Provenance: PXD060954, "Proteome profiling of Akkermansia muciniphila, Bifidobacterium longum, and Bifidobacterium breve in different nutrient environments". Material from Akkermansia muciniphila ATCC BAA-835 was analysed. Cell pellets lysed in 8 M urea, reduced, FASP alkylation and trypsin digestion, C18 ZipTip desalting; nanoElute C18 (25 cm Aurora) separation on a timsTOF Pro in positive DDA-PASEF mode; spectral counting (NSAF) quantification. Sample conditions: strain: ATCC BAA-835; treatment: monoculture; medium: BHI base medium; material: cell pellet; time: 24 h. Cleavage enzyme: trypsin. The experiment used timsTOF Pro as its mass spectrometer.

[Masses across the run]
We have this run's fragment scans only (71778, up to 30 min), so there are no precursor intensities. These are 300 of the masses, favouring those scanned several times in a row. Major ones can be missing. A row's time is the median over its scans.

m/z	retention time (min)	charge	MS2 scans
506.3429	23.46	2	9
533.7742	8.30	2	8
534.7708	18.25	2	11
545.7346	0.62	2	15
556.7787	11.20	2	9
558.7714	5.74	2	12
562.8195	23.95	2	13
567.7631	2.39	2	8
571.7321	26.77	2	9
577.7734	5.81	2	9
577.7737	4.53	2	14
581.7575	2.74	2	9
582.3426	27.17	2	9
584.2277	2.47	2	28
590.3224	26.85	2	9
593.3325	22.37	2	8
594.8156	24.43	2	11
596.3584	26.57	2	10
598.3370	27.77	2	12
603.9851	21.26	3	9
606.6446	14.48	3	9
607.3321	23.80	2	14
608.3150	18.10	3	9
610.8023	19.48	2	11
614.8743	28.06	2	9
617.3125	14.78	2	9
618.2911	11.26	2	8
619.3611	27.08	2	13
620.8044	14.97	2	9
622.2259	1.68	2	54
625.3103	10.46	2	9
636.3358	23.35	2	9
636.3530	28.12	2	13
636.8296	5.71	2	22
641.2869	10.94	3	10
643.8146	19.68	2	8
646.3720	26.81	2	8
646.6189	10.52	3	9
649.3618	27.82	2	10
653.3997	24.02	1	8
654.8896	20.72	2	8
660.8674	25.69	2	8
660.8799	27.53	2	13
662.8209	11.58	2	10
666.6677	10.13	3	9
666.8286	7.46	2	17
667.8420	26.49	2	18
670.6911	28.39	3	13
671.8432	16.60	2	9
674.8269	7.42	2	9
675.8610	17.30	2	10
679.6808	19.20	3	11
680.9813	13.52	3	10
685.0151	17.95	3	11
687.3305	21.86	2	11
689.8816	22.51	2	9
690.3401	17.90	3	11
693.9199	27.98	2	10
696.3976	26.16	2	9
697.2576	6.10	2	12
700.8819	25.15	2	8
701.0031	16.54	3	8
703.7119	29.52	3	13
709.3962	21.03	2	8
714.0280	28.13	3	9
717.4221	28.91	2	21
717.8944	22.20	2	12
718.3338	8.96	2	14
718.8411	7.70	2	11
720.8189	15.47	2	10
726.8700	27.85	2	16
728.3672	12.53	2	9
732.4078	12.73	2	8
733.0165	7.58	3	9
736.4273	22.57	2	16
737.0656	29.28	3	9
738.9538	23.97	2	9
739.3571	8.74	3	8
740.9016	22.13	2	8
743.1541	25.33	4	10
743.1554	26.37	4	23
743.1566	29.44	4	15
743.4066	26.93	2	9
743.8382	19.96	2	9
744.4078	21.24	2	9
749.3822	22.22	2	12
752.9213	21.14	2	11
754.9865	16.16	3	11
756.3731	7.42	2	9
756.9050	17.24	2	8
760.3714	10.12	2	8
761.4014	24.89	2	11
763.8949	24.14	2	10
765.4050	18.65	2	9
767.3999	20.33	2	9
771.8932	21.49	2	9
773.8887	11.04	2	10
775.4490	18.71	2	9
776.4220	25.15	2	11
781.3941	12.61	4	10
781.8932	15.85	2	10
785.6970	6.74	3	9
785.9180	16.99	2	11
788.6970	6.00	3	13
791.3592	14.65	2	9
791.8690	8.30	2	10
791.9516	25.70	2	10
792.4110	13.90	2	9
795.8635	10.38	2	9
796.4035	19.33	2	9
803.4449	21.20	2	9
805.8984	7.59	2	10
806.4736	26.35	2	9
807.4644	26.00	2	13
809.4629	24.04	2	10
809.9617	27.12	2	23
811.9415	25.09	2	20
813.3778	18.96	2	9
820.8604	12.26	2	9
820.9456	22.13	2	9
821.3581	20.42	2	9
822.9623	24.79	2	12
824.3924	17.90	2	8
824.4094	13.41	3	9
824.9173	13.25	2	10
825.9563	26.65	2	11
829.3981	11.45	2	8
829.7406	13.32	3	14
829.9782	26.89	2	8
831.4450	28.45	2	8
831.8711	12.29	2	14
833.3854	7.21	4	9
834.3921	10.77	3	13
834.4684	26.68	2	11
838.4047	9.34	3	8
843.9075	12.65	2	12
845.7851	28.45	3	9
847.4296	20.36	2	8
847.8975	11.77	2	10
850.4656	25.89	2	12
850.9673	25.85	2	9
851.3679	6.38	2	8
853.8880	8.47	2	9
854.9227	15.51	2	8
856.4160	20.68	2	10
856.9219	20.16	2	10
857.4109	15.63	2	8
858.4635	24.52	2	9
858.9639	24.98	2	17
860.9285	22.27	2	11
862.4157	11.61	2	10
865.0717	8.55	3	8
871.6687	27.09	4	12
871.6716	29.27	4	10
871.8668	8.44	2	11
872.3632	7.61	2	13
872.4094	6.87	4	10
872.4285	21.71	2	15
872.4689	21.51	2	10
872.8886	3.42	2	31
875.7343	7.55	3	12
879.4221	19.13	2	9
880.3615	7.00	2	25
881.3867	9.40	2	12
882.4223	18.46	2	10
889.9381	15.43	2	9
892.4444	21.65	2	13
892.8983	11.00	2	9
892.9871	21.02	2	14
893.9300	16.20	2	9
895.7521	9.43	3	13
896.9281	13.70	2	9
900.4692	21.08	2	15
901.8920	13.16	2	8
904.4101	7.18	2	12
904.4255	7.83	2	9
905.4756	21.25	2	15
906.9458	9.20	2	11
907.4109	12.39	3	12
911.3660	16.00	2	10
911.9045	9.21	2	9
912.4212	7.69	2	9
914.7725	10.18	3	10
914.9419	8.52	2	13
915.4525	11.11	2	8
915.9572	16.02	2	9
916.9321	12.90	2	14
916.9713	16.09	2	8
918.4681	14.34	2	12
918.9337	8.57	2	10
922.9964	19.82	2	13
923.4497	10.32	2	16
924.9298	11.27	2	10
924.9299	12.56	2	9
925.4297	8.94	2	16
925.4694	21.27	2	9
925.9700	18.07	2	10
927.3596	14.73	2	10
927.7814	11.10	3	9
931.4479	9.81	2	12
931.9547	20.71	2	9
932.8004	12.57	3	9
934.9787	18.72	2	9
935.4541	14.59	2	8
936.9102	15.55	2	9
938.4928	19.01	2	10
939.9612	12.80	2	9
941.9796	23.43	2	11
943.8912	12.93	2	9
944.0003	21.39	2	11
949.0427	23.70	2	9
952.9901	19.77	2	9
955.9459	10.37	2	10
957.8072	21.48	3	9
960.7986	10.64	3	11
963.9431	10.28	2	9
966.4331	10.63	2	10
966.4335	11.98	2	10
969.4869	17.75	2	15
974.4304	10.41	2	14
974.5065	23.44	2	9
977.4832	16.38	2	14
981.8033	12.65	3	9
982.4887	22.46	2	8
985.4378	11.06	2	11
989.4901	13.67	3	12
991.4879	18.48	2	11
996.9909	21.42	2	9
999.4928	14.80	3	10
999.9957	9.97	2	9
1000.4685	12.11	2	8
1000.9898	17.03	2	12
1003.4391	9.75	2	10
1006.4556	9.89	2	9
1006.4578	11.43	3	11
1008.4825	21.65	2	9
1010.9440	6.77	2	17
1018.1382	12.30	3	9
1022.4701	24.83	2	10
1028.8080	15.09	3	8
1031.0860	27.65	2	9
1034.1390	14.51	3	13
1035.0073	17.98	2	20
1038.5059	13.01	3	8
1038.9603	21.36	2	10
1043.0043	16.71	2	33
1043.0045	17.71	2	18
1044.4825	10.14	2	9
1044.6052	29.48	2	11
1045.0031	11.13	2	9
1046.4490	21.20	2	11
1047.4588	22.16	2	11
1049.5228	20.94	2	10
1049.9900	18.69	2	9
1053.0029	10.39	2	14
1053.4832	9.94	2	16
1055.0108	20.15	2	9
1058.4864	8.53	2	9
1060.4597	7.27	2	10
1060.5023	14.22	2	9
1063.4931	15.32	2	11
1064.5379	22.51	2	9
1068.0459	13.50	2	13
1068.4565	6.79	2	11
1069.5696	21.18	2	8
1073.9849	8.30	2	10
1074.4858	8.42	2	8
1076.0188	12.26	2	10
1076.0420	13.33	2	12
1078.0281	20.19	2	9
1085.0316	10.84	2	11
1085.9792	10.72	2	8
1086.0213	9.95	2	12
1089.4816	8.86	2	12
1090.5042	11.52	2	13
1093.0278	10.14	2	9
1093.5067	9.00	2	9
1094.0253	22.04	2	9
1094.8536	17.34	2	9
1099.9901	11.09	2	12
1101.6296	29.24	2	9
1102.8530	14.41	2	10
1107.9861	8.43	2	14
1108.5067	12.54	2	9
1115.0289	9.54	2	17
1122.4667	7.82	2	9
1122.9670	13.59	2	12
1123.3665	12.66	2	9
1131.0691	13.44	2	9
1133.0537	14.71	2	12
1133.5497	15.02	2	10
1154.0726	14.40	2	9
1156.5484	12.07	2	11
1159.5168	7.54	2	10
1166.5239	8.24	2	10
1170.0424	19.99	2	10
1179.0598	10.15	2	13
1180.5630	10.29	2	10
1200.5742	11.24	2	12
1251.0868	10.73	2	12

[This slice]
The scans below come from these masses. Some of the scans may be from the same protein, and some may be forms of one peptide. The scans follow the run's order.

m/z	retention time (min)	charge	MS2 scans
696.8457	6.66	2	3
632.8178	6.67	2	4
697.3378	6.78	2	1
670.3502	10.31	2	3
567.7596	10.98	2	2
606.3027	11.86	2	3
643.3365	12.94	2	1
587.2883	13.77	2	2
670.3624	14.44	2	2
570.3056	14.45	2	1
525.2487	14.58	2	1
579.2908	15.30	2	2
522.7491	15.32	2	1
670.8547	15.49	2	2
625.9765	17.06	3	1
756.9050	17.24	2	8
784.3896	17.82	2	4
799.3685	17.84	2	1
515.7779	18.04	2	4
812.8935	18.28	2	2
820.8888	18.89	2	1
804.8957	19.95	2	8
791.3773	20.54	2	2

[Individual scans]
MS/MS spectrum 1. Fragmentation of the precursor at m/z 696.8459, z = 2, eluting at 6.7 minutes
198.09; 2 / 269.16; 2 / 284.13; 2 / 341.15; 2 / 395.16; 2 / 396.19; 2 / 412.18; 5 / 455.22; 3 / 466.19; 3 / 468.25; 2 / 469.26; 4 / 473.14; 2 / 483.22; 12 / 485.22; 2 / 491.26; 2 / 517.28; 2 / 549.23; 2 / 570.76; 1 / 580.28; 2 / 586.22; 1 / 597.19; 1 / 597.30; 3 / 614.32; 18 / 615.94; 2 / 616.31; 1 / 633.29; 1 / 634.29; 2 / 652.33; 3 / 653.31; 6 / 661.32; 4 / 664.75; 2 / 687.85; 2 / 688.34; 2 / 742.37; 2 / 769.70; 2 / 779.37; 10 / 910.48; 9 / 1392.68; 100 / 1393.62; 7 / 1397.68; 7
Ions assigned: 284.13 b3+, 341.15 int PDQ, 395.16 b4-NH3+, 412.18 b4+, 455.22 a5+, 466.19 b5-NH3+, 483.22 b5+, 491.26 y9++, 517.28 y4+, 580.28 b6+, 597.30 y5-NH3+, 614.32 y5+, 633.29 b7-H2O+, 634.29 b7-NH3+, 652.33 y12-H2O++, 661.32 y12++, 687.85 prec-H2O++, 688.34 prec-NH3++, 742.37 y6+, 779.37 b8+, 910.48 y8+, 1392.68 prec+
Proposed sequence: APDQAPAQPQNKQ
Match probability: 99%
From: Tetratricopeptide repeat protein (Amuc_0543, B2UP11)

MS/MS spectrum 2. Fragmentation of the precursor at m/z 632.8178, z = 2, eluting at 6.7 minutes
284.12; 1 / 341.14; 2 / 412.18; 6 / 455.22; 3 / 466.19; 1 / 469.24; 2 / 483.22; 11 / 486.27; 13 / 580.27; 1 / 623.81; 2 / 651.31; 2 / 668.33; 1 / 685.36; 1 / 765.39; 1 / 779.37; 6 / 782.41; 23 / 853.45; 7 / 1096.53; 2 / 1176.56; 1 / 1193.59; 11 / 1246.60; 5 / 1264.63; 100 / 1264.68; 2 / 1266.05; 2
Against scan 1, this peptide measures about 128.06 Da lighter. Recurring here: that scan's b3+, b4+, b5+, b6+ and b8+. Moved by the same mass: scan 1's y5+ to 486.27 (y4+ here), y8+ to 782.41 (y7+ here).
Ions assigned: 284.12 b3+, 341.14 int PDQ, 412.18 b4+, 455.22 a5+, 466.19 b5-NH3+, 469.24 y4-NH3+, 483.22 b5+, 486.27 y4+, 580.27 b6+, 623.81 prec-H2O++, 651.31 b7+, 668.33 y6-NH3+, 685.36 y6+, 765.39 y7-NH3+, 779.37 b8+, 782.41 y7+, 853.45 y8+, 1096.53 y10+, 1176.56 y11-NH3+, 1193.59 y11+, 1264.63 prec+
Proposed sequence: APDQAPAQPQNK
Match probability: 99%
From: Tetratricopeptide repeat protein (Amuc_0543, B2UP11)

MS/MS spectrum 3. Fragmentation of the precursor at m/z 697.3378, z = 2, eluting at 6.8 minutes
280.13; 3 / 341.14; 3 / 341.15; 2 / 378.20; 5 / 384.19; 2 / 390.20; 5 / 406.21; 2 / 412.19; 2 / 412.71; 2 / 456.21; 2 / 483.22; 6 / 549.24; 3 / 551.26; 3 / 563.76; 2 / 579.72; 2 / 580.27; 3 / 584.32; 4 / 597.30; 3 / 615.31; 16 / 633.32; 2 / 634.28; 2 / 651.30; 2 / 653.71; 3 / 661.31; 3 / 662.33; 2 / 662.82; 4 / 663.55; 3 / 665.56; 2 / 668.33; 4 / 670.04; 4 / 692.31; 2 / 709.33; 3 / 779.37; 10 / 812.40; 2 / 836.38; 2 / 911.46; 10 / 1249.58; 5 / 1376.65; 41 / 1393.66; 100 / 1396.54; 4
Ions assigned: 384.19 a4+, 390.20 y3+, 412.19 b4+, 483.22 b5+, 580.27 b6+, 615.31 y5+, 634.28 b7-NH3+, 651.30 b7+, 779.37 b8+, 911.46 y8+, 1393.66 prec+
Proposed sequence: APDQAPAQPQN[+0.9840]KQ
Match probability: 20%
Runners-up: APDQAPAQPQNKQ[+0.9840] (prob. 15%)
The doubt is over which residue is modified.
From: Tetratricopeptide repeat protein (Amuc_0543, B2UP11), if the peptide is right

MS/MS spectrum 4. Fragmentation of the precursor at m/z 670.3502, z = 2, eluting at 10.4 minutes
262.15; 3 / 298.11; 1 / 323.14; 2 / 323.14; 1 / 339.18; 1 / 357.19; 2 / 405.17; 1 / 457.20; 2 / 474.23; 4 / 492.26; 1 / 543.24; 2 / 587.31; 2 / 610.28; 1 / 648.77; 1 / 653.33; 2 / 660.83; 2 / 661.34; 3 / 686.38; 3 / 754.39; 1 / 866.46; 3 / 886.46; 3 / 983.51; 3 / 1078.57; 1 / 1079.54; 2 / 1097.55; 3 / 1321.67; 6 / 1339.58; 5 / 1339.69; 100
Ions assigned: 262.15 y2+, 339.18 b3-H2O+, 357.19 b3+, 457.20 y4-NH3+, 474.23 y4+, 492.26 y9++, 587.31 y5+, 661.34 prec-H2O++, 686.38 y6+, 866.46 b8+, 886.46 y8+, 983.51 y9+, 1078.57 b10+, 1079.54 y10-H2O+, 1097.55 y10+, 1339.69 prec+
Proposed sequence: KNNPEAVIPDSR
Match probability: 99%
From: Tetratricopeptide repeat protein (Amuc_0543, B2UP11)

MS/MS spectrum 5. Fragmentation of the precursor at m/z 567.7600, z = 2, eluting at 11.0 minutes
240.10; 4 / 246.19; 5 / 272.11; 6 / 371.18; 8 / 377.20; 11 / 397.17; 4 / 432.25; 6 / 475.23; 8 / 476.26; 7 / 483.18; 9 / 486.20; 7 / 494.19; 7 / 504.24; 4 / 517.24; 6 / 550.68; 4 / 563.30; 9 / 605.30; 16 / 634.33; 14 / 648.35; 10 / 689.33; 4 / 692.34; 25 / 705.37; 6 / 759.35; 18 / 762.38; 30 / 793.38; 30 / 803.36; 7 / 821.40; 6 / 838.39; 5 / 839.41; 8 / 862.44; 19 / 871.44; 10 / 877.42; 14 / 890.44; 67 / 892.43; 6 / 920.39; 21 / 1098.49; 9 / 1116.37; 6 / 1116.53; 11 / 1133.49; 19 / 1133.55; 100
Ions assigned: 377.20 y3+, 476.26 y4+, 605.30 y5+, 692.34 y6+, 793.38 y7+, 890.44 y8+
Proposed sequence: EDPTSEVMAR
Match probability: 99%
From: 6-carboxy-5,6,7,8-tetrahydropterin synthase (Amuc_2146, B2UPS6)

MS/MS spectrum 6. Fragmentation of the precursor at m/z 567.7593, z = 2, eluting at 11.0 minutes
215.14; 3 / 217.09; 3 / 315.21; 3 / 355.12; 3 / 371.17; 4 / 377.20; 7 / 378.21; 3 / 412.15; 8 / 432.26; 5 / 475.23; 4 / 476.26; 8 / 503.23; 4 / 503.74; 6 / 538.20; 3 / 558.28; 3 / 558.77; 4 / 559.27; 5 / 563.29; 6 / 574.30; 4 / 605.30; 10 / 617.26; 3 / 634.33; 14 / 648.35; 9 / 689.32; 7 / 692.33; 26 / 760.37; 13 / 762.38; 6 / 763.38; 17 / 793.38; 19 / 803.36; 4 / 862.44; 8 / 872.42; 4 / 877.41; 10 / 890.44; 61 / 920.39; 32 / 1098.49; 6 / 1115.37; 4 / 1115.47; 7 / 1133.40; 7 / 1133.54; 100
The same precursor as scan 5 and at about the same time. The peaks in common include scan 5's y3+, y4+, y5+, y6+, y7+ and y8+.
Ions assigned: 377.20 y3+, 476.26 y4+, 503.23 y9++, 605.30 y5+, 692.33 y6+, 793.38 y7+, 872.42 y8-H2O+, 890.44 y8+
Proposed sequence: EDPTSEVMAR
Match probability: 99%
From: 6-carboxy-5,6,7,8-tetrahydropterin synthase (Amuc_2146, B2UPS6)

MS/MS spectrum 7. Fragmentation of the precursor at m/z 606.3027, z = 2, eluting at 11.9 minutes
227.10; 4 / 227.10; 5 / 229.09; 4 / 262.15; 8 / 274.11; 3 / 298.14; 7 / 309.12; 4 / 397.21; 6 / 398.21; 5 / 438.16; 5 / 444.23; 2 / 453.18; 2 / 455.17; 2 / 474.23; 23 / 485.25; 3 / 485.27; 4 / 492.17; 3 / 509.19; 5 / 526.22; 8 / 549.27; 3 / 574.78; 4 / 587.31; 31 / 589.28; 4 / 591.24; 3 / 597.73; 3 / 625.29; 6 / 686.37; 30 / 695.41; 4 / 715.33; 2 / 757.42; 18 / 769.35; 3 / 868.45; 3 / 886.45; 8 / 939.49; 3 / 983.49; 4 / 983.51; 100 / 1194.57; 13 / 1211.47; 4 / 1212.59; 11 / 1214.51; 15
Against scan 4, this peptide measures about 128.10 Da lighter. Recurring here: scan 4's y2+, y4+, y5+, y6+, y8+ and y9+. Shifted by that mass: that scan's b3+ to 229.09 (b2+ here).
Ions assigned: 227.10 int PE, 229.09 b2+, 262.15 y2+, 298.14 int PEA, 309.12 b3-NH3+, 397.21 int PEAV, 438.16 b4-NH3+, 474.23 y4+, 509.19 b5-NH3+, 526.22 b5+, 549.27 y10++, 587.31 y5+, 625.29 b6+, 686.37 y6+, 757.42 y7+, 868.45 y8-H2O+, 886.45 y8+, 983.51 y9+
Proposed sequence: NNPEAVIPDSR
Match probability: 99%
From: Tetratricopeptide repeat protein (Amuc_0543, B2UP11)

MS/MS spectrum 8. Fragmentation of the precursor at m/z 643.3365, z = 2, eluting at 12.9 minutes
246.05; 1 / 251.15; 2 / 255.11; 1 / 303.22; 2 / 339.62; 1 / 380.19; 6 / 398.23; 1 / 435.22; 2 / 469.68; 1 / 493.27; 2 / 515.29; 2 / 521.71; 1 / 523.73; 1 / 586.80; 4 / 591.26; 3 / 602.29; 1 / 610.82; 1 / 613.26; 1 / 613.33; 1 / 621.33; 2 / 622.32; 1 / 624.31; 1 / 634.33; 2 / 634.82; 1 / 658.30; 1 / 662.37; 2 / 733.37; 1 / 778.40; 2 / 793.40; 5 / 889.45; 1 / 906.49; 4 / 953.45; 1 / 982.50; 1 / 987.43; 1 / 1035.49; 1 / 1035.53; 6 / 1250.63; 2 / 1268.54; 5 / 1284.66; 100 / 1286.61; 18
Ions assigned: 251.15 b2+, 303.22 y2+, 380.19 b3+, 493.27 b4+, 515.29 y4+, 586.80 y9++, 624.31 b5+, 634.33 prec-H2O++, 634.82 prec-NH3++, 662.37 y5+, 793.40 y6+, 889.45 y7-NH3+, 906.49 y7+, 1035.53 y8+
Proposed sequence: LHELMFPDRK
Match probability: 99%
From: Tetratricopeptide repeat protein (Amuc_0543, B2UP11)

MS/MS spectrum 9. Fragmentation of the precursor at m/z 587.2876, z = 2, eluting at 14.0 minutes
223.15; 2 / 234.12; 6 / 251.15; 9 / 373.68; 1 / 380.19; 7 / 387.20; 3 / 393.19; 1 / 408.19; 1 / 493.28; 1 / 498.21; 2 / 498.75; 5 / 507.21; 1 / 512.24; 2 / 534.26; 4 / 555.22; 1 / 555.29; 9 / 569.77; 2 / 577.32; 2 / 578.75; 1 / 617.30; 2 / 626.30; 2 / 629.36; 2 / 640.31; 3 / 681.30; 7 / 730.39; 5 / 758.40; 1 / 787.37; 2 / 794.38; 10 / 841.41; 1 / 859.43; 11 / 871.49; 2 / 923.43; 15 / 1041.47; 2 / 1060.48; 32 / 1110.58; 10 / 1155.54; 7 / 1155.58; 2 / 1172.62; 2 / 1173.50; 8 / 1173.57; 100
Compared with scan 8, this peptide measures about 112.10 Da lighter. Recurring here: that scan's b2+, b3+ and b4+. Shifted by that mass: scan 8's y6+ to 681.30 (y5+ here), y7+ to 794.38 (y6+ here), y8+ to 923.43 (y7+ here).
Ions assigned: 223.15 a2+, 251.15 b2+, 380.19 b3+, 387.20 y3+, 493.28 b4+, 534.26 y4+, 555.29 prec-CH4SO++, 617.30 y5-CH4SO+, 640.31 b5+, 681.30 y5+, 730.39 y6-CH4SO+, 787.37 b6+, 794.38 y6+, 859.43 y7-CH4SO+, 923.43 y7+, 1060.48 y8+, 1173.57 prec+
Proposed sequence: LHELM[+15.9949]FPDR
Match probability: 99%
From: Tetratricopeptide repeat protein (Amuc_0543, B2UP11)

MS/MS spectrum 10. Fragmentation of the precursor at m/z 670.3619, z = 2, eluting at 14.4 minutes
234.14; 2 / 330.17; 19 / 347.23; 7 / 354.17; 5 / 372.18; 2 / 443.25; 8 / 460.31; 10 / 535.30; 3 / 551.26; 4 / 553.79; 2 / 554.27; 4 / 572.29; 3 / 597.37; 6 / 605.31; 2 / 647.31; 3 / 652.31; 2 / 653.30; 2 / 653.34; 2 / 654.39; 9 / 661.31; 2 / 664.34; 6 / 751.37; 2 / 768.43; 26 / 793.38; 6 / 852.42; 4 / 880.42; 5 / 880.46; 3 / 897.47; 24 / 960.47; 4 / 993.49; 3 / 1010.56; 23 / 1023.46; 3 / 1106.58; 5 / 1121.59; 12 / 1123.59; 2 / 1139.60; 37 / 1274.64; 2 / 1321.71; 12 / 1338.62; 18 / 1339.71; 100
Ions assigned: 234.14 y2+, 330.17 b3+, 347.23 y3+, 443.25 b4+, 460.31 y4+, 553.79 b10++, 554.27 b5-H2O+, 572.29 b5+, 597.37 y5+, 654.39 y6+, 768.43 y7+, 852.42 a8+, 880.42 b8+, 880.46 y8-NH3+, 897.47 y8+, 993.49 b9+, 1010.56 y9+, 1106.58 b10+, 1121.59 y10-H2O+, 1139.60 y10+, 1339.71 prec+
Proposed sequence: SIELENGHLLSK
Match probability: 99%
From: 6-carboxy-5,6,7,8-tetrahydropterin synthase (Amuc_2146, B2UPS6)

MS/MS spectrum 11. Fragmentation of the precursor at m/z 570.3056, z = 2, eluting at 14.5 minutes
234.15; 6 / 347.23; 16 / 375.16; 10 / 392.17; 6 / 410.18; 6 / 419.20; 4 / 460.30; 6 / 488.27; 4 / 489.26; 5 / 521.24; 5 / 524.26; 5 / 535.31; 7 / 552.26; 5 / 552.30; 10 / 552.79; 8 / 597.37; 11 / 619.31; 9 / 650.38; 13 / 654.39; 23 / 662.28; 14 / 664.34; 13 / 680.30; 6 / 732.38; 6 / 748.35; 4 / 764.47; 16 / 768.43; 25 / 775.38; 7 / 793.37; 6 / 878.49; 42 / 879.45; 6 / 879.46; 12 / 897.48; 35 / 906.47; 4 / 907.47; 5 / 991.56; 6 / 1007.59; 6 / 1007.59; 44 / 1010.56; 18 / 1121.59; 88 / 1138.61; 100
Compared with scan 10, the neutral mass is about 200.11 Da lighter. Recurring here: scan 10's y2+, y3+, y4+, y5+, y6+, y7+, y8+ and y9+. Moved by the same mass: scan 10's b8+ to 680.30 (b6+ here), b9+ to 793.37 (b7+ here), b10+ to 906.47 (b8+ here).
Ions assigned: 234.15 y2+, 347.23 y3+, 460.30 y4+, 597.37 y5+, 654.39 y6+, 662.28 b6-H2O+, 680.30 b6+, 768.43 y7+, 775.38 b7-H2O+, 793.37 b7+, 879.46 y8-H2O+, 897.48 y8+, 906.47 b8+, 907.47 b8+ iso1, 1010.56 y9+
Proposed sequence: ELENGHLLSK
Match probability: 99%
From: 6-carboxy-5,6,7,8-tetrahydropterin synthase (Amuc_2146, B2UPS6)

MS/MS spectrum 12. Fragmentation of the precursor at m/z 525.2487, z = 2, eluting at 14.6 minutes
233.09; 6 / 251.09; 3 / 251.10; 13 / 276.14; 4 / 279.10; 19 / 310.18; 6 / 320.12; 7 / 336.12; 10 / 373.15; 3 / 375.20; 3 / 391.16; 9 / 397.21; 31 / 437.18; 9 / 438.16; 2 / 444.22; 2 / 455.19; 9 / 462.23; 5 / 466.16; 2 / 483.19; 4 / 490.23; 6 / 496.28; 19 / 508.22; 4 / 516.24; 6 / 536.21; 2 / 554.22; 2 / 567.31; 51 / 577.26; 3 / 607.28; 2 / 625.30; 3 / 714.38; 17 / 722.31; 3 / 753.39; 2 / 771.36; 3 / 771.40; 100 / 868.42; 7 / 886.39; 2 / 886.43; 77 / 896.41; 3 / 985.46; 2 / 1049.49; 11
Ions assigned: 251.10 a2+, 279.10 b2+, 310.18 y2+, 320.12 int DGF, 336.12 b3+, 375.20 int GFAV, 391.16 int DGFA, 397.21 y3+, 455.19 a4+, 483.19 b4+, 496.28 y4+, 516.24 prec-H2O++, 536.21 b5-H2O+, 554.22 b5+, 567.31 y5+, 714.38 y6+, 722.31 b7-H2O+, 753.39 y7-H2O+, 771.40 y7+, 868.42 y8-H2O+, 886.43 y8+, 1049.49 prec+
Proposed sequence: YDGFAVSYK
Match probability: 99%
From: Tetratricopeptide repeat protein (Amuc_0543, B2UP11)

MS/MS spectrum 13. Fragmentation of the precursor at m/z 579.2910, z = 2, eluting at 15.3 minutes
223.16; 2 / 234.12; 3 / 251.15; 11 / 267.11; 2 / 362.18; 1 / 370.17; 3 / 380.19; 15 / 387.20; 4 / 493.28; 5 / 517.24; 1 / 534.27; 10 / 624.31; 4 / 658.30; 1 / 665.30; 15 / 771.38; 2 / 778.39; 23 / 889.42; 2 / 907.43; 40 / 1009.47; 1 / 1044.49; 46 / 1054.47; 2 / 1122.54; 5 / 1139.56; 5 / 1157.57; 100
Compared with scan 9, this peptide measures about 15.99 Da lighter. Recurring here: that scan's b2+, b3+, b4+, y3+ and y4+. Shifted by that mass: scan 9's b5+ to 624.31, b6+ to 771.38, y5+ to 665.30, y6+ to 778.39, y7+ to 907.43.
Ions assigned: 223.16 a2+, 251.15 b2+, 267.11 int HE, 362.18 b3-H2O+, 370.17 y3-NH3+, 380.19 b3+, 387.20 y3+, 493.28 b4+, 517.24 y4-NH3+, 534.27 y4+, 624.31 b5+, 665.30 y5+, 771.38 b6+, 778.39 y6+, 889.42 y7-H2O+, 907.43 y7+, 1044.49 y8+, 1157.57 prec+
Proposed sequence: LHELMFPDR
Match probability: 99%
From: Tetratricopeptide repeat protein (Amuc_0543, B2UP11)

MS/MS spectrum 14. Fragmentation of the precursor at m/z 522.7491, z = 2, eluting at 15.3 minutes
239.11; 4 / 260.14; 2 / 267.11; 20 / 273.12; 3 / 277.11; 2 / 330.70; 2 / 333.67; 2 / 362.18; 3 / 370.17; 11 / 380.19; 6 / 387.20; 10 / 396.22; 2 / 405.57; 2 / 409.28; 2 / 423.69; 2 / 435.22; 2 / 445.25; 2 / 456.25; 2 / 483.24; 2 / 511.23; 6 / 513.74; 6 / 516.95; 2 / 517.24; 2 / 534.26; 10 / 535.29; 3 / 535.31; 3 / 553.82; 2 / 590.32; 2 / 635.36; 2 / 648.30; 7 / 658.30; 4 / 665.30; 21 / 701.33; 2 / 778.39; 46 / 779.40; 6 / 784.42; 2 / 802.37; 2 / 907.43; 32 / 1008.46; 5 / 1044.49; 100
Relative to scan 13, this peptide measures about 113.08 Da lighter. Recurring here: scan 13's y3+, y4+, y5+, y6+ and y7+. Moved by the same mass: that scan's b3+ to 267.11 (b2+ here), b4+ to 380.19 (b3+ here), b5+ to 511.23 (b4+ here), b6+ to 658.30 (b5+ here).
Ions assigned: 239.11 a2+, 267.11 b2+, 273.12 y2-NH3+, 362.18 b3-H2O+, 370.17 y3-NH3+, 380.19 b3+, 387.20 y3+, 511.23 b4+, 513.74 prec-H2O++, 517.24 y4-NH3+, 534.26 y4+, 658.30 b5+, 665.30 y5+, 778.39 y6+, 907.43 y7+, 1044.49 prec+
Proposed sequence: HELMFPDR
Match probability: 99%
From: Tetratricopeptide repeat protein (Amuc_0543, B2UP11)

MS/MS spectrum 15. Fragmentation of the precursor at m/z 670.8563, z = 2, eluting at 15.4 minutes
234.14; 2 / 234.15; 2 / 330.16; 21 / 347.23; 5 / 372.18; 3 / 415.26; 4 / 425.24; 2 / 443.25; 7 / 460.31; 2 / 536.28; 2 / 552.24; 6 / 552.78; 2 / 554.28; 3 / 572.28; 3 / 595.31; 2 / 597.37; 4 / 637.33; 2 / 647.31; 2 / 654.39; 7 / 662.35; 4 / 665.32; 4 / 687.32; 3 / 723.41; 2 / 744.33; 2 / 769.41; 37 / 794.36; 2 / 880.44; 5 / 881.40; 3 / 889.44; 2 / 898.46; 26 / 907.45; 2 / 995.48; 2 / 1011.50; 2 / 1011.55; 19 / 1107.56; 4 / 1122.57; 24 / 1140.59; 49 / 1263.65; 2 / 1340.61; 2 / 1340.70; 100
Against scan 10, the neutral mass is about 0.99 Da heavier. Recurring here: that scan's b3+, b4+, b5+, y2+, y3+, y4+, y5+ and y6+. Moved by the same mass, divided by the ion's charge: scan 10's b8+ to 881.40, b10+ to 1107.56, b10++ to 554.28, y7+ to 769.41, y8+ to 898.46.
Ions assigned: 234.15 y2+, 330.16 b3+, 347.23 y3+, 415.26 a4+, 425.24 b4-H2O+, 443.25 b4+, 460.31 y4+, 554.28 b10++, 572.28 b5+, 597.37 y5+, 654.39 y6+, 687.32 b6+, 769.41 y7+, 880.44 y8-H2O+, 881.40 b8+, 898.46 y8+, 1011.55 y9+, 1107.56 b10+, 1122.57 y10-H2O+, 1140.59 y10+, 1340.70 prec+
Proposed sequence: SIELEN[+0.9840]GHLLSK
Match probability: 99%
From: 6-carboxy-5,6,7,8-tetrahydropterin synthase (Amuc_2146, B2UPS6)

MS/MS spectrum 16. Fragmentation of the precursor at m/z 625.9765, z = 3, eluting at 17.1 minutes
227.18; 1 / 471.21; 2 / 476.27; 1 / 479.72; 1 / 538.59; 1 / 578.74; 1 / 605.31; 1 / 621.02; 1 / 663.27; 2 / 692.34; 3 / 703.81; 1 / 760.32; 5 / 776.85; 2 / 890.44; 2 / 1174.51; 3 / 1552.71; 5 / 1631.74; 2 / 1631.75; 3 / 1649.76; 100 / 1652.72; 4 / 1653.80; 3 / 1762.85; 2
Compared with scan 5, this peptide measures about 741.40 Da heavier. The peaks in common include scan 5's y4+, y5+, y6+ and y8+.
Ions assigned: 227.18 b2+, 476.27 y4+, 605.31 y5+, 692.34 y6+, 760.32 int PFDRED, 776.85 y13++, 890.44 y8+, 1552.71 y13+, 1631.75 y14-H2O+, 1649.76 y14+, 1762.85 y15+
Proposed sequence: IIPFDREDPTSEVMAR
Match probability: 90%
From: 6-carboxy-5,6,7,8-tetrahydropterin synthase (Amuc_2146, B2UPS6)

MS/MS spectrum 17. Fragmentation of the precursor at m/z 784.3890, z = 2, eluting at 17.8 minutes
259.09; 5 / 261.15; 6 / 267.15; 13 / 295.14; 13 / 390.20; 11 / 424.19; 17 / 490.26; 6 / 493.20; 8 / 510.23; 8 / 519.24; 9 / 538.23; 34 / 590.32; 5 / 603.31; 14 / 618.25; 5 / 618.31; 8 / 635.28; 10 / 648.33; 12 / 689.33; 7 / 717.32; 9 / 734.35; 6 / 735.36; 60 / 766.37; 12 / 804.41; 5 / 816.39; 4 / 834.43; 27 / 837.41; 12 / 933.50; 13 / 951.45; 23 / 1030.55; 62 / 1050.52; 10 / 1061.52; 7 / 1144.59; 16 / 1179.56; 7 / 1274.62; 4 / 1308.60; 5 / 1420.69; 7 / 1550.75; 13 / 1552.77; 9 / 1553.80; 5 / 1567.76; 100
Ions assigned: 267.15 a2+, 295.14 b2+, 424.19 b3+, 490.26 y4+, 510.23 a4+, 538.23 b4+, 618.25 b5-NH3+, 635.28 b5+, 648.33 y6+, 717.32 b6-NH3+, 734.35 b6+, 735.36 y7+, 816.39 b7-NH3+, 834.43 y8+, 933.50 y9+, 1030.55 y10+, 1144.59 y11+, 1420.69 y13+, 1567.76 prec+
Proposed sequence: FFENPVVSSAVESR
Match probability: 99%
From: Tetratricopeptide repeat protein (Amuc_0543, B2UP11)
Probably mixed in: LFEEVNAYGEELR/2 at m/z 784.88, with 519.24 b4+, 603.31 y5+, 618.31 b5+, 766.37 y6+, 837.41 y7+, 951.45 y8+, 1050.52 y9+, 1179.56 y10+, 1308.60 y11+

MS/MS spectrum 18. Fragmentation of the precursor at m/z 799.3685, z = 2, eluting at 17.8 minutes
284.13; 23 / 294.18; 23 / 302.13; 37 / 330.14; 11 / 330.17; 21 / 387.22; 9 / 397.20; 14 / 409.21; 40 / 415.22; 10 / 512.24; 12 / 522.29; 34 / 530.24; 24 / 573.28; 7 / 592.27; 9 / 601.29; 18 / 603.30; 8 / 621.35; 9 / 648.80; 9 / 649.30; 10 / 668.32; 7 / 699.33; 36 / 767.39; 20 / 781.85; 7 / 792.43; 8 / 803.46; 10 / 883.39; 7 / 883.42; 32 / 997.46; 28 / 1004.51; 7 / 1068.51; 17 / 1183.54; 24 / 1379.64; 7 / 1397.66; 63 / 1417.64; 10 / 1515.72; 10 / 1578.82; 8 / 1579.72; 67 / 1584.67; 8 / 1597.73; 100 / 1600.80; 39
Ions assigned: 284.13 b3-H2O+, 294.18 y2+, 302.13 b3+, 330.17 int TLD, 387.22 a4+, 397.20 b4-H2O+, 409.21 y3+, 415.22 b4+, 512.24 b5-H2O+, 522.29 y4+, 530.24 b5+, 573.28 a6+, 592.27 y10++, 601.29 b6+, 621.35 y5+, 648.80 y11++, 649.30 y11++ iso1, 699.33 y12++, 883.42 y7+, 997.46 y8+, 1068.51 y9+, 1183.54 y10+, 1379.64 y12-H2O+, 1397.66 y12+, 1597.73 prec+
Proposed sequence: AETLDANDM[+15.9949]VLDFK
Match probability: 99%
From: 6-carboxy-5,6,7,8-tetrahydropterin synthase (Amuc_2146, B2UPS6)

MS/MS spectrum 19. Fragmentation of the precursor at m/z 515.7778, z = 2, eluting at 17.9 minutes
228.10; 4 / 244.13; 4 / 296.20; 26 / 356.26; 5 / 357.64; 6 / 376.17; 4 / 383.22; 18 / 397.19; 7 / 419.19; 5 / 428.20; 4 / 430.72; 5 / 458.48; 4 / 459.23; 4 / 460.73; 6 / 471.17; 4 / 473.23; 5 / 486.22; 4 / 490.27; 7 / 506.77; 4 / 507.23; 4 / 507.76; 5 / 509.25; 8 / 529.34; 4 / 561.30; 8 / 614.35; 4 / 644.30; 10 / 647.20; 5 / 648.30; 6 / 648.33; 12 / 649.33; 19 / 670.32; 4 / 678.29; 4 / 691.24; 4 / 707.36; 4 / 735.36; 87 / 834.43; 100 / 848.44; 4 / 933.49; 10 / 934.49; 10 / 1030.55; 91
Against scan 17, the neutral mass is about 537.22 Da lighter. The peaks in common include that scan's y6+, y7+, y8+ and y9+.
Ions assigned: 296.20 b3+, 473.23 y4-NH3+, 506.77 prec-H2O++, 561.30 y5+, 648.33 y6+, 735.36 y7+, 834.43 y8+, 933.49 y9+, 934.49 y9+ iso1, 1030.55 prec+
Proposed sequence: PVVSSAVESR
Match probability: 99%
From: Tetratricopeptide repeat protein (Amuc_0543, B2UP11)

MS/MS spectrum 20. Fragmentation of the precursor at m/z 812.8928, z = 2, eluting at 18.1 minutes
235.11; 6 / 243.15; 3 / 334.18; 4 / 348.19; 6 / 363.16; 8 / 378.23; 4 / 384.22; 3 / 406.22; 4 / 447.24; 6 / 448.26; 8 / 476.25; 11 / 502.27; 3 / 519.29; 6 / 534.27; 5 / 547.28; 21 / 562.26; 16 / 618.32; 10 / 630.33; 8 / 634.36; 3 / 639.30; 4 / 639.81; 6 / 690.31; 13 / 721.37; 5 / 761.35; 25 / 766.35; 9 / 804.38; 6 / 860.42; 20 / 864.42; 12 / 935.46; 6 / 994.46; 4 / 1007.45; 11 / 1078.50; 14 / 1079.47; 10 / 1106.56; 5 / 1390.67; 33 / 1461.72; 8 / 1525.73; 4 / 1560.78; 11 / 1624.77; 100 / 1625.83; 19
Ions assigned: 235.11 b2+, 348.19 b3+, 447.24 y3+, 448.26 a5+, 476.25 b5+, 519.29 a6+, 547.28 b6+, 562.26 y4+, 618.32 b7+, 639.30 y12++, 690.31 y5+, 761.35 y6+, 804.38 prec-NH3++, 860.42 y7+, 864.42 b9+, 935.46 b10+, 1007.45 y8+, 1078.50 y9+, 1390.67 y13+, 1461.72 y14+, 1624.77 prec+
Proposed sequence: YALGAAAM[+15.9949]VAQDWNK
Match probability: 99%
From: Tetratricopeptide repeat protein (Amuc_0543, B2UP11)

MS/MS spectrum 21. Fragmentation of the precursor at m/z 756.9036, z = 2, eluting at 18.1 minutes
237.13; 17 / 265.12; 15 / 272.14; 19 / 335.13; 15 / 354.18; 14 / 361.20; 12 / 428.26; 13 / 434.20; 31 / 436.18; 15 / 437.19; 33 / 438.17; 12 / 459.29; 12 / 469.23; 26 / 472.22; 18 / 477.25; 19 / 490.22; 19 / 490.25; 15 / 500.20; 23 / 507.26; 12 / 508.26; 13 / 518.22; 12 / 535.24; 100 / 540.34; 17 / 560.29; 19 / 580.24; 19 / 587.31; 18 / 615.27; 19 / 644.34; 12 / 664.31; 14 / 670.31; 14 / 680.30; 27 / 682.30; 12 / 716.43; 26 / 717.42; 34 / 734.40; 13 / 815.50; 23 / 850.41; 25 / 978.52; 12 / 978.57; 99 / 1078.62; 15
Ions assigned: -
Proposed sequence: no confident match

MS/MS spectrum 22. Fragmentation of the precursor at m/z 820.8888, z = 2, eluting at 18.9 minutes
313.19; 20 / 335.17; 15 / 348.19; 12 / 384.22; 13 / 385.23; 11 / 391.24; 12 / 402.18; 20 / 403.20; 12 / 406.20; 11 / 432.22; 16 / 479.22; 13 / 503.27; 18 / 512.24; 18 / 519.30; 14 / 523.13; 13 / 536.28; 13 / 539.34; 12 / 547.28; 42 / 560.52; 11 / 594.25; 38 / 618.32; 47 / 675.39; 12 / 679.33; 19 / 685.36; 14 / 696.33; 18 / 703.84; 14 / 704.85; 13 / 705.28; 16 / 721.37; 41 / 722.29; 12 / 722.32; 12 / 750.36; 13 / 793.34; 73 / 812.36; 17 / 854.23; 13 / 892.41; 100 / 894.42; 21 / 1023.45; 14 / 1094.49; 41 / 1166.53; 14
Against scan 20, the neutral mass is about 15.99 Da heavier. The peaks in common include that scan's b3+, b6+ and b7+. Shifted by that mass: scan 20's y8+ to 1023.45, y9+ to 1094.49.
Ions assigned: 313.19 int ALGA, 348.19 b3+, 479.22 y3+, 512.24 y8++, 547.28 b6+, 594.25 y4+, 618.32 b7+, 703.84 y13++, 705.28 y5-NH3+, 722.32 y5+, 793.34 y6+, 812.36 prec-NH3++, 892.41 y7+, 1023.45 y8+, 1094.49 y9+
Proposed sequence: YALGAAAMVAQDW[+31.9898]NK
Match probability: 75%
From: Tetratricopeptide repeat protein (Amuc_0543, B2UP11), if the peptide is right

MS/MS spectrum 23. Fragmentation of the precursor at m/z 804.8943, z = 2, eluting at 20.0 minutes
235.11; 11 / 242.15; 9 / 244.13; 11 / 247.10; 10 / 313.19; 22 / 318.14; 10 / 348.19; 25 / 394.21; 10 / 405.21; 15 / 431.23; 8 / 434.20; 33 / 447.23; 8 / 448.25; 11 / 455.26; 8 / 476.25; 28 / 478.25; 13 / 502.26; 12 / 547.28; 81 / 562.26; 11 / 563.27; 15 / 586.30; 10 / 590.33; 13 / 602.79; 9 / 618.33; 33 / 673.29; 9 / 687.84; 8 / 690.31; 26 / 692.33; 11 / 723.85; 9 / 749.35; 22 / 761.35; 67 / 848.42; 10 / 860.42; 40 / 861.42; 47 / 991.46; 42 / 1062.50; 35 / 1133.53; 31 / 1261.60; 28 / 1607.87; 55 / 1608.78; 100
Compared with scan 20, the neutral mass is about 16.00 Da lighter. Shared peaks include that scan's b5+, b6+, b7+, y3+, y4+, y5+, y6+ and y7+. Moved by the same mass: scan 20's b9+ to 848.42, y8+ to 991.46, y9+ to 1062.50.
Ions assigned: 235.11 b2+, 242.15 int ALG, 244.13 y2-NH3+, 313.19 int ALGA, 348.19 b3+, 405.21 b4+, 447.23 y3+, 448.25 a5+, 476.25 b5+, 547.28 b6+, 562.26 y4+, 590.33 a7+, 602.79 y11++, 618.33 b7+, 673.29 y5-NH3+, 687.84 y13++, 690.31 y5+, 761.35 y6+, 848.42 b9+, 860.42 y7+, 991.46 y8+, 1062.50 y9+, 1133.53 y10+, 1261.60 y12+, 1608.78 prec+
Proposed sequence: YALGAAAMVAQDWNK
Match probability: 99%
From: Tetratricopeptide repeat protein (Amuc_0543, B2UP11)

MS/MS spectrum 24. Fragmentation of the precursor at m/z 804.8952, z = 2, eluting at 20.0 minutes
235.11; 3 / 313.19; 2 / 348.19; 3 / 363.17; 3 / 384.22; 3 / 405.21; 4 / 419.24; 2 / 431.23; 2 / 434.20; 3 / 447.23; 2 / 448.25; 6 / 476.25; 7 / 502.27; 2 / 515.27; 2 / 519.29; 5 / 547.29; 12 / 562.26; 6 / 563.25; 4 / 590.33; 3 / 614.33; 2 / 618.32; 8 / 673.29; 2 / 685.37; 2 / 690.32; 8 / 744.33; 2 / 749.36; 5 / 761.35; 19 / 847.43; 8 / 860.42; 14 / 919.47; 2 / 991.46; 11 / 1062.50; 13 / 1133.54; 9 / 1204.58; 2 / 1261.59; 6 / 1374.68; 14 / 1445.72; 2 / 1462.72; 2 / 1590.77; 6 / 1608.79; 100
The same precursor as scan 23 and at about the same time. Shared peaks include that scan's y4+, y5+, y6+, y7+, y8+, y9+, y10+ and y12+.
Ions assigned: 235.11 b2+, 313.19 int ALGA, 348.19 b3+, 405.21 b4+, 447.23 y3+, 448.25 a5+, 476.25 b5+, 519.29 a6+, 547.29 b6+, 562.26 y4+, 590.33 a7+, 618.32 b7+, 673.29 y5-NH3+, 690.32 y5+, 744.33 y6-NH3+, 749.36 b8+, 761.35 y6+, 860.42 y7+, 919.47 b10+, 991.46 y8+, 1062.50 y9+, 1133.54 y10+, 1204.58 y11+, 1261.59 y12+, 1374.68 y13+, 1445.72 y14+, 1608.79 prec+
Proposed sequence: YALGAAAMVAQDWNK
Match probability: 99%
From: Tetratricopeptide repeat protein (Amuc_0543, B2UP11)

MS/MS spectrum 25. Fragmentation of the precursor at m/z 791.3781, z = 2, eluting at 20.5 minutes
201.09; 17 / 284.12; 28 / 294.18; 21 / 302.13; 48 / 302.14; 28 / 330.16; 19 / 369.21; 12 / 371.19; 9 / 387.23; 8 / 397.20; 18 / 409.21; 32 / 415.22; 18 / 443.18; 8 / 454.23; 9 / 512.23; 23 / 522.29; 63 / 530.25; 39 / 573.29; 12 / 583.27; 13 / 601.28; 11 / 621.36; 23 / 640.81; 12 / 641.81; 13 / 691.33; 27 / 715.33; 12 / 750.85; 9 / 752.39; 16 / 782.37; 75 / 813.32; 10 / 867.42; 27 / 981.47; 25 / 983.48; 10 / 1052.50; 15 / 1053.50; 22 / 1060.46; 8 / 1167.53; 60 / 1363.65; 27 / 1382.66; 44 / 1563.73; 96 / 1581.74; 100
Against scan 18, this peptide measures about 15.98 Da lighter. Recurring here: scan 18's b3+, b4+, b5+, b6+, y2+, y3+, y4+ and y5+. Shifted by that mass, divided by the ion's charge: that scan's y7+ to 867.42, y8+ to 981.47, y10+ to 1167.53, y11++ to 640.81, y12++ to 691.33.
Ions assigned: 201.09 b2+, 284.12 b3-H2O+, 294.18 y2+, 302.13 b3+, 330.16 int TLD, 387.23 a4+, 397.20 b4-H2O+, 409.21 y3+, 415.22 b4+, 512.23 b5-H2O+, 522.29 y4+, 530.25 b5+, 573.29 a6+, 583.27 b6-H2O+, 601.28 b6+, 621.36 y5+, 640.81 y11++, 691.33 y12++, 715.33 b7+, 752.39 y6+, 782.37 prec-H2O++, 813.32 b8-NH3+, 867.42 y7+, 981.47 y8+, 1052.50 y9+, 1060.46 b10+, 1167.53 y10+, 1363.65 y12-H2O+, 1581.74 prec+
Proposed sequence: AETLDANDMVLDFK
Match probability: 99%
From: 6-carboxy-5,6,7,8-tetrahydropterin synthase (Amuc_2146, B2UPS6)

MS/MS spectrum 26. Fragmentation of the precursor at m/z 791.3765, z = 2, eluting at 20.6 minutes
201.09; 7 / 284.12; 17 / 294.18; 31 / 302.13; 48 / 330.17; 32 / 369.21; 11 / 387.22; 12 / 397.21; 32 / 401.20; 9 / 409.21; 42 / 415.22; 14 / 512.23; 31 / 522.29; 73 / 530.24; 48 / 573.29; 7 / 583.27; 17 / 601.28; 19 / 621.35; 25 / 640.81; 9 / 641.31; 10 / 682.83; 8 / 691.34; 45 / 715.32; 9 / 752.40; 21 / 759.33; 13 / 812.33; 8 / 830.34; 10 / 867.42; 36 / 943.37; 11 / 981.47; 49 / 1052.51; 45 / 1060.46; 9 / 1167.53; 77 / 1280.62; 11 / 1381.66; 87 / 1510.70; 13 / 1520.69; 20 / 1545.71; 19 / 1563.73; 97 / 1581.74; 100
Same precursor as scan 25 and at about the same time. Recurring here: scan 25's y5+, y6+, y7+, y8+, y9+, y10+, y11++ and y12++.
Ions assigned: 201.09 b2+, 284.12 b3-H2O+, 294.18 y2+, 302.13 b3+, 330.17 int TLD, 387.22 a4+, 397.21 b4-H2O+, 401.20 int TLDA, 409.21 y3+, 415.22 b4+, 512.23 b5-H2O+, 522.29 y4+, 530.24 b5+, 573.29 a6+, 583.27 b6-H2O+, 601.28 b6+, 621.35 y5+, 640.81 y11++, 641.31 y11++ iso1, 682.83 y12-NH3++, 691.34 y12++, 715.32 b7+, 752.40 y6+, 830.34 b8+, 867.42 y7+, 981.47 y8+, 1052.51 y9+, 1060.46 b10+, 1167.53 y10+, 1280.62 y11+, 1381.66 y12+, 1510.70 y13+, 1581.74 prec+
Proposed sequence: AETLDANDMVLDFK
Match probability: 99%
From: 6-carboxy-5,6,7,8-tetrahydropterin synthase (Amuc_2146, B2UPS6)

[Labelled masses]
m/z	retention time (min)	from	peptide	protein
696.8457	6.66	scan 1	APDQAPAQPQNKQ	Tetratricopeptide repeat protein (B2UP11)
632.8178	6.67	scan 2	APDQAPAQPQNK	Tetratricopeptide repeat protein (B2UP11)
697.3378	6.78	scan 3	APDQAPAQPQN[+0.9840]KQ (only a guess)	Tetratricopeptide repeat protein (B2UP11), if the peptide is right
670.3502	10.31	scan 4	KNNPEAVIPDSR	Tetratricopeptide repeat protein (B2UP11)
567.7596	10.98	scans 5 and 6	EDPTSEVMAR	6-carboxy-5,6,7,8-tetrahydropterin synthase (B2UPS6)
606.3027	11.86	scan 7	NNPEAVIPDSR	Tetratricopeptide repeat protein (B2UP11)
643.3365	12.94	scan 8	LHELMFPDRK	Tetratricopeptide repeat protein (B2UP11)
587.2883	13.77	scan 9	LHELM[+15.9949]FPDR	Tetratricopeptide repeat protein (B2UP11)
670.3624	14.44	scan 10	SIELENGHLLSK	6-carboxy-5,6,7,8-tetrahydropterin synthase (B2UPS6)
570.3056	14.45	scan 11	ELENGHLLSK	6-carboxy-5,6,7,8-tetrahydropterin synthase (B2UPS6)
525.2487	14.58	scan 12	YDGFAVSYK	Tetratricopeptide repeat protein (B2UP11)
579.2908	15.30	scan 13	LHELMFPDR	Tetratricopeptide repeat protein (B2UP11)
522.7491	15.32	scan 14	HELMFPDR	Tetratricopeptide repeat protein (B2UP11)
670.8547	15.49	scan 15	SIELEN[+0.9840]GHLLSK	6-carboxy-5,6,7,8-tetrahydropterin synthase (B2UPS6)
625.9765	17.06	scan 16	IIPFDREDPTSEVMAR	6-carboxy-5,6,7,8-tetrahydropterin synthase (B2UPS6)
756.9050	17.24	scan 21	no label	-
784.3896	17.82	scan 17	FFENPVVSSAVESR	Tetratricopeptide repeat protein (B2UP11)
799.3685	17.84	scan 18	AETLDANDM[+15.9949]VLDFK	6-carboxy-5,6,7,8-tetrahydropterin synthase (B2UPS6)
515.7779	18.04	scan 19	PVVSSAVESR	Tetratricopeptide repeat protein (B2UP11)
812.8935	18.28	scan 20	YALGAAAM[+15.9949]VAQDWNK	Tetratricopeptide repeat protein (B2UP11)
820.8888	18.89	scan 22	YALGAAAMVAQDW[+31.9898]NK (uncertain)	Tetratricopeptide repeat protein (B2UP11), if the peptide is right
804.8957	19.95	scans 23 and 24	YALGAAAMVAQDWNK	Tetratricopeptide repeat protein (B2UP11)
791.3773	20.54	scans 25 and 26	AETLDANDMVLDFK	6-carboxy-5,6,7,8-tetrahydropterin synthase (B2UPS6)

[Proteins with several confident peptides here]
- Scans 1, 2, 4, 7, 8, 9, 12, 13, 14, 17, 19, 20, 23 and 24: 11 peptides of Tetratricopeptide repeat protein (Amuc_0543, B2UP11). These scans cover residues 200-214, 254-279, 296-305, 310-318 and 328-340 of its 340 residues. Scans 3 and 22 may belong here too.
- Scans 5, 6, 10, 11, 15, 16, 18, 25 and 26: 5 peptides of 6-carboxy-5,6,7,8-tetrahydropterin synthase (Amuc_2146, B2UPS6). These scans cover residues 8-19, 40-53 and 90-105 of its 150 residues.